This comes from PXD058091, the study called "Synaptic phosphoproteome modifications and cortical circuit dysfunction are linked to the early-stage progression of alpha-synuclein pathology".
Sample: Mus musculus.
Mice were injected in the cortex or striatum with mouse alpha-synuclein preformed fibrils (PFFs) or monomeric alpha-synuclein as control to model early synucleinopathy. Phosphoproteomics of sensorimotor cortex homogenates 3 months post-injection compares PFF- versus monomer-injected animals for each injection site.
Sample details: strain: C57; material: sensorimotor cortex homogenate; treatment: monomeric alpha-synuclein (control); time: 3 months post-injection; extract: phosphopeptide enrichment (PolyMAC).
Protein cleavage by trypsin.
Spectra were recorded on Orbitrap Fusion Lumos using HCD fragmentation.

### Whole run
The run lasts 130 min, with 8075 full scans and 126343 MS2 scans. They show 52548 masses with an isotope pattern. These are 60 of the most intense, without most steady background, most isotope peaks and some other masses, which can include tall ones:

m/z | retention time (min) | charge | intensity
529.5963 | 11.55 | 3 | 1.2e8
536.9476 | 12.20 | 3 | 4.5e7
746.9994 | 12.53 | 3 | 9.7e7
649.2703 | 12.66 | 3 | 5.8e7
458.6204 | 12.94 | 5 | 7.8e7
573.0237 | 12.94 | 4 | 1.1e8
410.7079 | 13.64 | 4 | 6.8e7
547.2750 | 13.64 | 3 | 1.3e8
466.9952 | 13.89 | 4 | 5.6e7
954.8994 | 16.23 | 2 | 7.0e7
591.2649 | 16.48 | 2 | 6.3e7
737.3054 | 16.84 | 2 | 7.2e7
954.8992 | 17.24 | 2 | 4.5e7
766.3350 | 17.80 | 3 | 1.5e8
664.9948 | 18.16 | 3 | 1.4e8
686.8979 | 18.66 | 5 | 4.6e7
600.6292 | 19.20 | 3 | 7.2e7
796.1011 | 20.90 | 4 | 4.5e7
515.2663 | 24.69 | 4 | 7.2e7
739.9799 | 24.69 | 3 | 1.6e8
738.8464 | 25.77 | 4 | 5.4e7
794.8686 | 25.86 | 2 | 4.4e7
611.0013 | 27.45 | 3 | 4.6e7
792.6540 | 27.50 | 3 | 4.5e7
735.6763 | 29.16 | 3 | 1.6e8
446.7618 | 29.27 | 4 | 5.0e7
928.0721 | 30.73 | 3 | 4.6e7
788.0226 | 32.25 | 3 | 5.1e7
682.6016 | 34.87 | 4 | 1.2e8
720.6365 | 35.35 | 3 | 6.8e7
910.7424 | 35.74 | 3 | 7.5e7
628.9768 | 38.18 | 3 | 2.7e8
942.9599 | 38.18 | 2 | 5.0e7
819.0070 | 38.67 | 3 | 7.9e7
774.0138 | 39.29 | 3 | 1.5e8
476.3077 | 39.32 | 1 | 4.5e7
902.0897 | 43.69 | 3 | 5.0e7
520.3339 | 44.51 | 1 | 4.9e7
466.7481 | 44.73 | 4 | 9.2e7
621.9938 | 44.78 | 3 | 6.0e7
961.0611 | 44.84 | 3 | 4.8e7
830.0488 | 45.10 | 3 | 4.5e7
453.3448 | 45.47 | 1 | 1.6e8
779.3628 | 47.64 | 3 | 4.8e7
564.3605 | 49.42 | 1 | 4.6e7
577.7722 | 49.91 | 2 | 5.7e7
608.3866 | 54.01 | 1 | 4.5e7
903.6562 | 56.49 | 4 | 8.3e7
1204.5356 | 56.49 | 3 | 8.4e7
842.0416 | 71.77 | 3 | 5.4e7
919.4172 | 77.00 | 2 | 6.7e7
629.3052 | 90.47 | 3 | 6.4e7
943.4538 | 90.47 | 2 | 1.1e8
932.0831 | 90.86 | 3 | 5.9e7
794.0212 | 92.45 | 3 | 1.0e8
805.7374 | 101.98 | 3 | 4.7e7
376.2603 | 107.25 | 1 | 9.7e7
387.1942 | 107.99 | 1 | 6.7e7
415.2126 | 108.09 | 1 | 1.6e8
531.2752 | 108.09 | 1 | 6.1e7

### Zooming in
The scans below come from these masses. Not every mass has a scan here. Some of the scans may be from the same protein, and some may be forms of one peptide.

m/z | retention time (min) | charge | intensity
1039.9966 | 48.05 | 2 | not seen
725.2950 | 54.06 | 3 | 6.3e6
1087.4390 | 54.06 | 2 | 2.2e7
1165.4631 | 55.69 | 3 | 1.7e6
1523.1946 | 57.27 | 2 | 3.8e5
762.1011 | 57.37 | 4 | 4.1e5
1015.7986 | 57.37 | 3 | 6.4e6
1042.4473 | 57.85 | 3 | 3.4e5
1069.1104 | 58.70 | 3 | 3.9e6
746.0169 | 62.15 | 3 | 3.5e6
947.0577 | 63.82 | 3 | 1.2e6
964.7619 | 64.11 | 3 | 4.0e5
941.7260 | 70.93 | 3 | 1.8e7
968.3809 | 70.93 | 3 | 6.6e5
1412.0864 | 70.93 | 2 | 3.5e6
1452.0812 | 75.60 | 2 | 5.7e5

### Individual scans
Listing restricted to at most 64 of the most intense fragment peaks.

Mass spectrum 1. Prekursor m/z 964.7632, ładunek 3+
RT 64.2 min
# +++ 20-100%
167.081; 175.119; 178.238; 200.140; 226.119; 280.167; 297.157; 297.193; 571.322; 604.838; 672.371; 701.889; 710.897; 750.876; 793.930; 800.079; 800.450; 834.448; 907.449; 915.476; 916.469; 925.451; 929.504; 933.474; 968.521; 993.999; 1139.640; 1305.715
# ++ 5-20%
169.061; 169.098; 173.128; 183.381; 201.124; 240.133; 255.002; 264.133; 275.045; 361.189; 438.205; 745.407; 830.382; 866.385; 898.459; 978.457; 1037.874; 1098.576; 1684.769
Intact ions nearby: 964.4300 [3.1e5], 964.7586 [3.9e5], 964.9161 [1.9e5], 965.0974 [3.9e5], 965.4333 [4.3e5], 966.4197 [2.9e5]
Proposed peptide: LSPAKS[Phospho]PS[Phospho]LS[Phospho]PSPPS[Phospho]PIEKTPLGER (leaning, 70%) or LS[Phospho]PAKS[Phospho]PSLS[Phospho]PSPPS[Phospho]PIEKTPLGER (doubtful, 15%) or something unlisted (doubtful, 15%)
The doubt is over which residue is modified.
Explained peaks for the leading candidate: y11-H3PO4 2+ = 604.838, y13 2+ = 750.876, y13-H3PO4 2+ = 701.889, y8 = 929.504, int(PAK) = 297.193, y5 = 571.322, y10 = 1139.640, y12-H3PO4 = 1305.715, y1 = 175.119, y7 = 800.450, y6 = 672.371, y15-H3PO4 2+ = 793.930, int(AK) = 200.140, b3-H2O = 280.167, b2 = 201.124, b8-H3PO4 = 830.382, y3 = 361.189, int(PA) = 169.098, y14-H3PO4 2+ = 745.407, a2 = 173.128

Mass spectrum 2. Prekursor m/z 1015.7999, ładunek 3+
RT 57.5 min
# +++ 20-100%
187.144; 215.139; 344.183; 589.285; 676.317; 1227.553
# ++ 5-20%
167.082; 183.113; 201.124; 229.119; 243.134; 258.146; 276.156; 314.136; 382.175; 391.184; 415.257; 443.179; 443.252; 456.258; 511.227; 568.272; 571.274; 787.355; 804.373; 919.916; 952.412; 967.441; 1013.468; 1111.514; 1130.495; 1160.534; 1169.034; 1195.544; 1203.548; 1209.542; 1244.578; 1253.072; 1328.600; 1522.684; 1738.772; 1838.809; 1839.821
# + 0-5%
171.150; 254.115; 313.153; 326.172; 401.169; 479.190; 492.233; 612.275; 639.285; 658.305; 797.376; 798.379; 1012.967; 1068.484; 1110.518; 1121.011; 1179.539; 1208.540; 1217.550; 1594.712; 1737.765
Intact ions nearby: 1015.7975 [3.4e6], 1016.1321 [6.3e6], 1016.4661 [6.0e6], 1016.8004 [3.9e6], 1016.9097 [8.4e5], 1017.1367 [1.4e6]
Proposed peptide: TLEVVS[Phospho]PSQSVTGSAGHTPYYQSPTDEK (fairly confident, 90%) or TLEVVSPS[Phospho]QSVTGSAGHTPYYQSPTDEK (doubtful, 10%)
The doubt is over which residue is modified.
Explained peaks for the leading candidate: a2 = 187.144, b3 = 344.183, b2 = 215.139, y10 = 1227.553, y5 = 589.285, y6 = 676.317, b4 = 443.252, y11 = 1328.600, y8 = 967.441, y2 = 276.156, y2-H2O = 258.146, int(VT) = 201.124, int(EV) = 229.119, y10-H2O = 1209.542, y23-H3PO4 2+ = 1203.548, y7-NH3 = 787.355, y24-H3PO4 2+ = 1253.072, y22 2+ = 1169.034, y3 = 391.184, int(VT-H2O) = 183.113, y19 2+ 13C = 1013.468, y17 2+ = 919.916, int(PTDE) = 443.179, y13 = 1522.684, int(LE) = 243.134, y17 13C = 1839.821, int(PTD) = 314.136, y22-NH3 2+ = 1160.534, y16 13C = 1738.772, a4 = 415.257, y21-H2O 2+ = 1111.514, y7 = 804.373, y5-H2O = 571.274, y17 = 1838.809, y9 = 1130.495, b3-H2O = 326.172, y20-NH3 2+ = 1068.484, y19 2+ = 1012.967, y6-H2O = 658.305, y16 = 1737.765, int(SPTD) = 401.169, y4 = 492.233, int(PSQ) = 313.153

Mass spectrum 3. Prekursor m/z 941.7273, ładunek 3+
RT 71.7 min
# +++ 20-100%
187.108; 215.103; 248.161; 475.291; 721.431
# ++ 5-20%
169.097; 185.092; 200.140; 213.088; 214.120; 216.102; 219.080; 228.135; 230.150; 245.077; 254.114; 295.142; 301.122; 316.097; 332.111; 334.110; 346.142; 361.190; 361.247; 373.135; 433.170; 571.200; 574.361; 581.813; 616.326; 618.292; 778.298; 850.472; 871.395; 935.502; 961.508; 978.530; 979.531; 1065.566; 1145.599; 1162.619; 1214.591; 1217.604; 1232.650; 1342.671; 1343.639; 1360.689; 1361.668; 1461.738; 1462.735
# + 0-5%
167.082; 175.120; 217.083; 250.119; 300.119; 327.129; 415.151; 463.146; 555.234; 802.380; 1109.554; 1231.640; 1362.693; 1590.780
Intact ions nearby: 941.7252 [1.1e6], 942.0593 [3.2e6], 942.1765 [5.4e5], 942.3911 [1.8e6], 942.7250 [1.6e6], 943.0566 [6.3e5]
Proposed peptide: DVMSDETNNEETES[Phospho]PSQEFVNITK (confident, 99%)
Explained peaks: a2 = 187.108, b2 = 215.103, y2 = 248.161, y4 = 475.291, y6 = 721.431, y10 = 1162.619, y7 = 850.472, y5 = 574.361, y9 = 1065.566, y11-H3PO4 2+ = 616.326, y3 = 361.247, y13-H3PO4 13C = 1462.735, int(SDE) = 332.111, b3 = 346.142, y12-H3PO4 = 1360.689, y8 13C = 979.531, y13-H3PO4 = 1461.738, y8 = 978.530, int(FVN) = 361.190, y2-H2O = 230.150, int(MS) = 219.080, int(DE) = 245.077, int(VN) = 214.120, y10 2+ = 581.813, y8-NH3 = 961.508, int(NI-CO) = 200.140, int(MSD-H2O) = 316.097, int(NI) = 228.135, int(PS) = 185.092, y10-NH3 = 1145.599, b7 = 778.298, int(MSD) = 334.110, y14-H3PO4 = 1590.780, int(PS-H2O) = 167.082, y11-H3PO4 = 1231.640, int(DE-CO) = 217.083

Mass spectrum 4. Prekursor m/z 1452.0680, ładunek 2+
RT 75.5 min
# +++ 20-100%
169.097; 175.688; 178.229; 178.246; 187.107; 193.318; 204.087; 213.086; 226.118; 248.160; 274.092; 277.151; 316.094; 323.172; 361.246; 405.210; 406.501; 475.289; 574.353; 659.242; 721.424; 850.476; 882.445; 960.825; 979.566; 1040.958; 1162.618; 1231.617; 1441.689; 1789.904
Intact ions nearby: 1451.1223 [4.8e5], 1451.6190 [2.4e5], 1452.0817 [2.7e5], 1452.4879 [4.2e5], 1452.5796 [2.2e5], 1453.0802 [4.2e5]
Relative to scan 3, the neutral mass is about 79.96 Da heavier. Recurring here: scan 3's y2, y3, y4, y5, y6, y7 and y10.
Proposed peptide: DVMS[Phospho]DETNNEETES[Phospho]PSQEFVNITK (leaning, 65%) or DVMSDET[Phospho]NNEETES[Phospho]PSQEFVNITK (doubtful, 15%) or DVMSDETNNEET[Phospho]ES[Phospho]PSQEFVNITK (doubtful, 10%) or something unlisted (doubtful, 10%)
The doubt is over which residue is modified.
Explained peaks for the leading candidate: y10 = 1162.618, y4 = 475.289, y2 = 248.160, y6 = 721.424, y5 = 574.353, y11-H3PO4 = 1231.617, b6-H3PO4 = 659.242, y7 = 850.476, y3 = 361.246, a2 = 187.107

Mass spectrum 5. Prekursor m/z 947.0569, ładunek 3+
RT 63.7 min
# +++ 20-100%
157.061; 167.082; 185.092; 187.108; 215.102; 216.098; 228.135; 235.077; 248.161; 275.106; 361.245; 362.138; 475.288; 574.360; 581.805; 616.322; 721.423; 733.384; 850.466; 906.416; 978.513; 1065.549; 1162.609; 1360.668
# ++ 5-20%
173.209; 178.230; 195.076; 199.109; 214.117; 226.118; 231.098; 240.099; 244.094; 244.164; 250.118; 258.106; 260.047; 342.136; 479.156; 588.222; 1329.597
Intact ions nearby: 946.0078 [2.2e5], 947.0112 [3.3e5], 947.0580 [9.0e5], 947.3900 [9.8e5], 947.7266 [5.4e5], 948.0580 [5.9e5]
Against scan 3, this peptide measures about 15.99 Da heavier. The peaks in common include that scan's y4, y5, y6, y7, y8, y9, y10 and y10 2+. Shifted by that mass: that scan's b3 to 362.138.
Proposed peptide: DVM[Oxidation]SDETNNEETES[Phospho]PSQEFVNITK (fairly confident, 95%)
Explained peaks: y2 = 248.161, y4 = 475.288, a2 = 187.108, b3 = 362.138, y7 = 850.466, b2 = 215.102, y10 = 1162.609, y6 = 721.423, y5 = 574.360, y9 = 1065.549, y11-H3PO4 2+ = 616.322, y8 = 978.513, y3 = 361.245, int(PS) = 185.092, int(M[Oxidation]S) = 235.077, int(NI) = 228.135, y12-H3PO4 = 1360.668, int(PS-H2O) = 167.082, y10 2+ = 581.805, int(TN) = 216.098, int(VN) = 214.117, y11 = 1329.597, int(NE) = 244.094, int(ET) = 231.098, int(QE-H2O) = 240.099, int(QE) = 258.106

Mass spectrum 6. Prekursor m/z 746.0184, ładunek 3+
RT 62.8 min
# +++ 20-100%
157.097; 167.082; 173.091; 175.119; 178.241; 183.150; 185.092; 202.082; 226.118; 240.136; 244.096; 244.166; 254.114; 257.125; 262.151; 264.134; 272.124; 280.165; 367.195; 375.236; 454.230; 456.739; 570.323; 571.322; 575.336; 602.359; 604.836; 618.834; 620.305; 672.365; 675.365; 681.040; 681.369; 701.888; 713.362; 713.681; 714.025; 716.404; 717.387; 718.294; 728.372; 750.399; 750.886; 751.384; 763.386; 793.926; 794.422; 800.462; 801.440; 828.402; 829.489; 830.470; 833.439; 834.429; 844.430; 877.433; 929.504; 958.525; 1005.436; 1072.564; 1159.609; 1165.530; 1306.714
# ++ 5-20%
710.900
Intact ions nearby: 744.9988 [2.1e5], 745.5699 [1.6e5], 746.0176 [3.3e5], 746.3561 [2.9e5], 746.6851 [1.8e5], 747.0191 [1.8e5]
Proposed peptide: SPSLS[Phospho]PSPPS[Phospho]PIEKTPLGER (fairly confident, 85%) or SPSLSPS[Phospho]PPS[Phospho]PIEKTPLGER (doubtful, 10%)
The doubt is over which residue is modified.
Explained peaks for the leading candidate: y5 = 571.322, y11-H3PO4 2+ = 604.836, y13-H3PO4 2+ = 701.888, y1 = 175.119, y6 = 672.365, a2 = 157.097, y8 = 929.504, b2 = 185.092, y7 = 800.462, b3-H2O = 254.114, y15-H3PO4 2+ 13C = 794.422, b4-H2O = 367.195, y15-H3PO4 2+ = 793.926, b3 = 272.124, y10 2+ = 570.323, b2-H2O = 167.082, b5-H3PO4 = 454.230, y8-NH3 2+ = 456.739, parent-H3PO4 3+ = 713.362, y16-H3PO4 2+ = 877.433

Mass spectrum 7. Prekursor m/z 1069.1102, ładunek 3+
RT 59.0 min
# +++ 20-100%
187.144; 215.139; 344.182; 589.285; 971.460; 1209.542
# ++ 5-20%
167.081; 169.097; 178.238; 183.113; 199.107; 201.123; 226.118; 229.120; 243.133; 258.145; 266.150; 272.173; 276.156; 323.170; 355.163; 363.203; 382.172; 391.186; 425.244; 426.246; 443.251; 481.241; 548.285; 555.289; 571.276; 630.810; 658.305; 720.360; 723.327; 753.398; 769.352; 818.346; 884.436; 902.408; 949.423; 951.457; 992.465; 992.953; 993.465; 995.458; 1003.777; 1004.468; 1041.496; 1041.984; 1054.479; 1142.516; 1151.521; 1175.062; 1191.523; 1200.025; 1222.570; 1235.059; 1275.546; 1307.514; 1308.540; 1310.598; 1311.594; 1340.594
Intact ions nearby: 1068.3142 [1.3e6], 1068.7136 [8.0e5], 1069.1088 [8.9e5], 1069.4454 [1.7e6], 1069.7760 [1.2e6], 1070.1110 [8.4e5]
Proposed peptide: TLEVVS[Phospho]PSQS[Phospho]VTGSAGHTPYYQS[Phospho]PTDEK (tentative, 45%) or TLEVVS[Phospho]PS[Phospho]QSVTGSAGHTPYYQS[Phospho]PTDEK (tentative, 40%) or something unlisted (doubtful, 15%)
The doubt is over which residue is modified.
Explained peaks for the leading candidate: a2 = 187.144, b2 = 215.139, b3 = 344.182, y5 = 589.285, y10-H3PO4 = 1209.542, b4 = 443.251, y2 = 276.156, y2-H2O = 258.145, y6-H3PO4 = 658.305, int(LE) = 243.133, y10 = 1307.514, y11-H3PO4 13C = 1311.594, y8-H3PO4 = 949.423, int(VT) = 201.123, int(VT-H2O) = 183.113, y3 = 391.186, y5-H2O = 571.276, y22-H3PO4 2+ = 1200.025, int(EV) = 229.120, y11-H3PO4 = 1310.598, int(TP) = 199.107, b4-H2O = 425.244

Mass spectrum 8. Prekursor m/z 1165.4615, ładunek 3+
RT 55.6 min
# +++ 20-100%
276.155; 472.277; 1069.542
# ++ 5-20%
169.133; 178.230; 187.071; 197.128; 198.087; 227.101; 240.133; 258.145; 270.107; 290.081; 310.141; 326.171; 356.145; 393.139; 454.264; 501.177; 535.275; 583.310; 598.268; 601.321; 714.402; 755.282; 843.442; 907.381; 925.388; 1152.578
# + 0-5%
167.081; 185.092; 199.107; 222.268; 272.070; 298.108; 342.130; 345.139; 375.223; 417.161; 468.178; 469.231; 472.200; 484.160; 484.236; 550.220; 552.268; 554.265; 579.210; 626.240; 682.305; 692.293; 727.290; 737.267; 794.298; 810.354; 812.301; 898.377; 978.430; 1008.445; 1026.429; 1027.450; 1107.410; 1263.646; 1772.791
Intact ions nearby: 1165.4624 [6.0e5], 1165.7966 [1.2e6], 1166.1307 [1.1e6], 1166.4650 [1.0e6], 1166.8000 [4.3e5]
Proposed peptide: GSAES[Phospho]PDEGITTTEGEGEC[Carbamidomethyl]EQT[Phospho]PEELEPVEK (leaning, 80%) or something unlisted (doubtful, 20%)
Explained peaks: y4 = 472.277, y9 = 1069.542, y2 = 276.155, y2-H2O = 258.145, int(EPV) = 326.171, b10-H3PO4 = 925.388, y10-H3PO4 = 1152.578, y5-H2O = 583.310, y5 = 601.321, y6 = 714.402, int(PV-CO) = 169.133, b8-H3PO4 = 755.282, int(PV) = 197.128, y7 = 843.442, int(PEE) = 356.145, int(EG) = 187.071, int(EC[Carbamidomethyl]) = 290.081, y9 2+ = 535.275, int(PE) = 227.101, y4-H2O = 454.264, b3-H2O = 198.087, int(PEELE) = 598.268, y3 = 375.223, int(TEGE) = 417.161, int(PEEL) = 469.231, b9-H3PO4 = 812.301, b4 = 345.139, int(PDE) = 342.130, b11-H3PO4 = 1026.429, int(PE-CO) = 199.107, b7-H3PO4 = 626.240, int(EC[Carbamidomethyl]-H2O) = 272.070

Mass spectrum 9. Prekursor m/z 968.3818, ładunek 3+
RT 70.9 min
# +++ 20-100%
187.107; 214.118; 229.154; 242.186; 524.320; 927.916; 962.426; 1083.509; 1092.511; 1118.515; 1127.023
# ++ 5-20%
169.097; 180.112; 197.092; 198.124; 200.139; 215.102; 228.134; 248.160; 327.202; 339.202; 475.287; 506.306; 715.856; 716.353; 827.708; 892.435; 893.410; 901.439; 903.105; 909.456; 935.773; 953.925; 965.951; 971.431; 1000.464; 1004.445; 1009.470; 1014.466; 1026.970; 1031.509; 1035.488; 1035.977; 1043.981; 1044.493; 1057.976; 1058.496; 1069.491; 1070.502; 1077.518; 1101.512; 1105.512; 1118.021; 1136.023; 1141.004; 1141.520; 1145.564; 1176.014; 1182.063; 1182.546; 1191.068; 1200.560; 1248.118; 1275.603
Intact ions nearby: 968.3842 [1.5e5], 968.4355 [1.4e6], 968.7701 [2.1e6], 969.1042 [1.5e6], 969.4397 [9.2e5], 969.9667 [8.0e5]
Proposed peptide: DVMSDETNNEETES[Phospho]PS[Phospho]QEFVNITK (doubtful, 30%) or DVMS[Phospho]DETNNEETES[Phospho]PSQEFVNITK (doubtful, 10%) or DVMSDETNNEET[Phospho]ES[Phospho]PSQEFVNITK (doubtful, 5%) or DVMSDET[Phospho]NNEETES[Phospho]PSQEFVNITK (doubtful, 5%) or something unlisted (tentative, 50%)
The doubt is over which residue is modified.
Explained peaks for the leading candidate: a2 = 187.107, y2 = 248.160, b2 = 215.102, y4 = 475.287, b2-H2O = 197.092

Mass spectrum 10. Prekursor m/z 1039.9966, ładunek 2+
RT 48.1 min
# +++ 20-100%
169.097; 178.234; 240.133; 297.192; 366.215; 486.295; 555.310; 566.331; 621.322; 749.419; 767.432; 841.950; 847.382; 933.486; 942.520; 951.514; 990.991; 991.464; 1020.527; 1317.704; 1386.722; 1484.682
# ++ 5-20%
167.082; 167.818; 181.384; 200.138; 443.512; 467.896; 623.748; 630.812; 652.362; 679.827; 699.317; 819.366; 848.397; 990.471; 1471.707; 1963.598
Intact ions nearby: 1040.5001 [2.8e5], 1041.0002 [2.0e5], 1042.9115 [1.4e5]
Proposed peptide: LSPAKS[Phospho]PSLS[Phospho]PSPPSPIEK (leaning, 80%) or something unlisted (doubtful, 20%)
Explained peaks: int(PAK) = 297.192, y7 = 767.432, y7-H2O = 749.419, y13-H3PO4 = 1317.704, parent-H3PO4 2+ = 990.991, y4 = 486.295, y9 = 951.514, y10-H3PO4 = 1020.527, int(PA) = 169.097, y9-H2O = 933.486, y5-H2O = 555.310, y15-NH3 2+ = 847.382, b6-H3PO4 = 566.331, int(PPSPIE) = 621.322, y14-H3PO4 = 1484.682, b8 = 848.397, int(AK) = 200.138, y6-H2O = 652.362

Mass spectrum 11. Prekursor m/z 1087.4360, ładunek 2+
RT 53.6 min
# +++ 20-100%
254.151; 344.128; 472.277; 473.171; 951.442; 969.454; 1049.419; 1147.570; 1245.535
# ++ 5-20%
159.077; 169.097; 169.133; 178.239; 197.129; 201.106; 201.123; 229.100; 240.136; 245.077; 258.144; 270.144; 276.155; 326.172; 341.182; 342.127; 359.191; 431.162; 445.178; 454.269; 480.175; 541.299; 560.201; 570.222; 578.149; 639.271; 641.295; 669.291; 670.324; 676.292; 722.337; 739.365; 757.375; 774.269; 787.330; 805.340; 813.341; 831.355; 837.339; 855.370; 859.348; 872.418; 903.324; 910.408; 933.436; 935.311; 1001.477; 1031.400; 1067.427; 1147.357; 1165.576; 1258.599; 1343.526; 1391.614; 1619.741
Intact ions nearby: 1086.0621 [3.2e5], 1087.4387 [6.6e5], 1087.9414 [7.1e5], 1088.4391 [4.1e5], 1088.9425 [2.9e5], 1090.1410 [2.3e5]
Proposed peptide: ASLSPMDEPVPDS[Phospho]ES[Phospho]PVEK (fairly confident, 85%) or something unlisted (doubtful, 15%)
Explained peaks: y9-H3PO4 = 1049.419, int(PMD) = 344.128, int(PMDE) = 473.171, y4 = 472.277, y11-H3PO4 = 1245.535, b3-H2O = 254.151, int(PMDEPV) = 669.291, y5-H3PO4 = 541.299, y7-H3PO4 = 837.339, y2-H2O = 258.144, int(SPMD) = 431.162, b8-H2O = 813.341, y2 = 276.155, b4 = 359.191, b4-H2O = 341.182, b8 = 831.355, y5 = 639.271, y11 = 1343.526, int(PMDEP) = 570.222, y4-H2O = 454.269, y7 = 935.311, int(EPV) = 326.172, y15-H3PO4 2+ = 859.348, b2 = 159.077, int(DEP) = 342.127, b9-H2O = 910.408

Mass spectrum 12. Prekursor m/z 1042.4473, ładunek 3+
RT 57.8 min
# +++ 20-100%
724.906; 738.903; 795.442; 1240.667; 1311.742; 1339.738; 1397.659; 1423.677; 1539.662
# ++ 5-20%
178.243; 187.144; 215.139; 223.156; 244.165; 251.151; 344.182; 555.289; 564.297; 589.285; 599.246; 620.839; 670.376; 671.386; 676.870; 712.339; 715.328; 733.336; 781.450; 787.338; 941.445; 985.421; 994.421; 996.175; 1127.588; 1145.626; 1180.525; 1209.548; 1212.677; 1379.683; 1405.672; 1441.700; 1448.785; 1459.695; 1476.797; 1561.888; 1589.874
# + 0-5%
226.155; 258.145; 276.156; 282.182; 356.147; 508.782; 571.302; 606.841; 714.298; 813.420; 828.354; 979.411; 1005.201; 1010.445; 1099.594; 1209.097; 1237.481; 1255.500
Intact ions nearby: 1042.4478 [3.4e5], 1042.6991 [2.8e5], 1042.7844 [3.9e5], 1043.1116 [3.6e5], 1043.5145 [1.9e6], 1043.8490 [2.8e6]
Proposed peptide: TLEVVSPSQSVTGSAGHT[Phospho]PYYQS[Phospho]PTDEK (tentative, 45%) or TLEVVS[Phospho]PSQSVTGSAGHTPYYQS[Phospho]PTDEK (doubtful, 10%) or TLEVVS[Phospho]PSQSVTGS[Phospho]AGHTPYYQSPTDEK (doubtful, 5%) or something unlisted (tentative, 40%)
The doubt is over which residue is modified.
Explained peaks for the leading candidate: a2 = 187.144, b11 = 1127.588, b3 = 344.182, b2 = 215.139, y10-H3PO4 = 1209.548, y5 = 589.285, a11 = 1099.594, y2 = 276.156, y2-H2O = 258.145

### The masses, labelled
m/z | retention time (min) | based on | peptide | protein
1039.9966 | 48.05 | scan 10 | LSPAKS[Phospho]PSLS[Phospho]PSPPSPIEK (uncertain) | Map1b, if the peptide is right
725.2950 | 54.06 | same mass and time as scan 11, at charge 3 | ASLSPMDEPVPDS[Phospho]ES[Phospho]PVEK | Map1b
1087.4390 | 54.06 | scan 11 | ASLSPMDEPVPDS[Phospho]ES[Phospho]PVEK | Map1b
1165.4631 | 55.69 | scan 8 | GSAES[Phospho]PDEGITTTEGEGEC[Carbamidomethyl]EQT[Phospho]PEELEPVEK (uncertain) | Map1b, if the peptide is right
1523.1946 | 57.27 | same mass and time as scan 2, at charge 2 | TLEVVS[Phospho]PSQSVTGSAGHTPYYQSPTDEK (site uncertain) | Map1b
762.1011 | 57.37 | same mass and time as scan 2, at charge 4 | TLEVVS[Phospho]PSQSVTGSAGHTPYYQSPTDEK (site uncertain) | Map1b
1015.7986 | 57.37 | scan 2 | TLEVVS[Phospho]PSQSVTGSAGHTPYYQSPTDEK (site uncertain) | Map1b
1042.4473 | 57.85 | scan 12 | TLEVVSPSQSVTGSAGHT[Phospho]PYYQS[Phospho]PTDEK (only a guess) | Map1b, if the peptide is right
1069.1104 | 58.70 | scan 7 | TLEVVS[Phospho]PSQS[Phospho]VTGSAGHTPYYQS[Phospho]PTDEK (site uncertain) | Map1b
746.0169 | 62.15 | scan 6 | SPSLS[Phospho]PSPPS[Phospho]PIEKTPLGER (site uncertain) | Map1b
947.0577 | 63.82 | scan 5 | DVM[Oxidation]SDETNNEETES[Phospho]PSQEFVNITK | Map1b
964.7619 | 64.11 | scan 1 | LSPAKS[Phospho]PS[Phospho]LS[Phospho]PSPPS[Phospho]PIEKTPLGER (site uncertain) | Map1b
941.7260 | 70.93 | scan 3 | DVMSDETNNEETES[Phospho]PSQEFVNITK | Map1b
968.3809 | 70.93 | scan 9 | DVMSDETNNEETES[Phospho]PS[Phospho]QEFVNITK (only a guess) | Map1b, if the peptide is right
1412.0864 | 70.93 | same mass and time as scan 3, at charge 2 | DVMSDETNNEETES[Phospho]PSQEFVNITK | Map1b
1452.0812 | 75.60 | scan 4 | DVMS[Phospho]DETNNEETES[Phospho]PSQEFVNITK (site uncertain) | Map1b

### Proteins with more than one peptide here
- Scans 1, 2, 3, 4, 5, 6, 7 and 11: 5 peptides of Microtubule-associated protein 1B (Map1b, P14873). These scans cover residues 1138-1161, 1246-1270, 1312-1339 and 1370-1388 of its 2464 residues. Scans 8, 9, 10 and 12 may belong here too.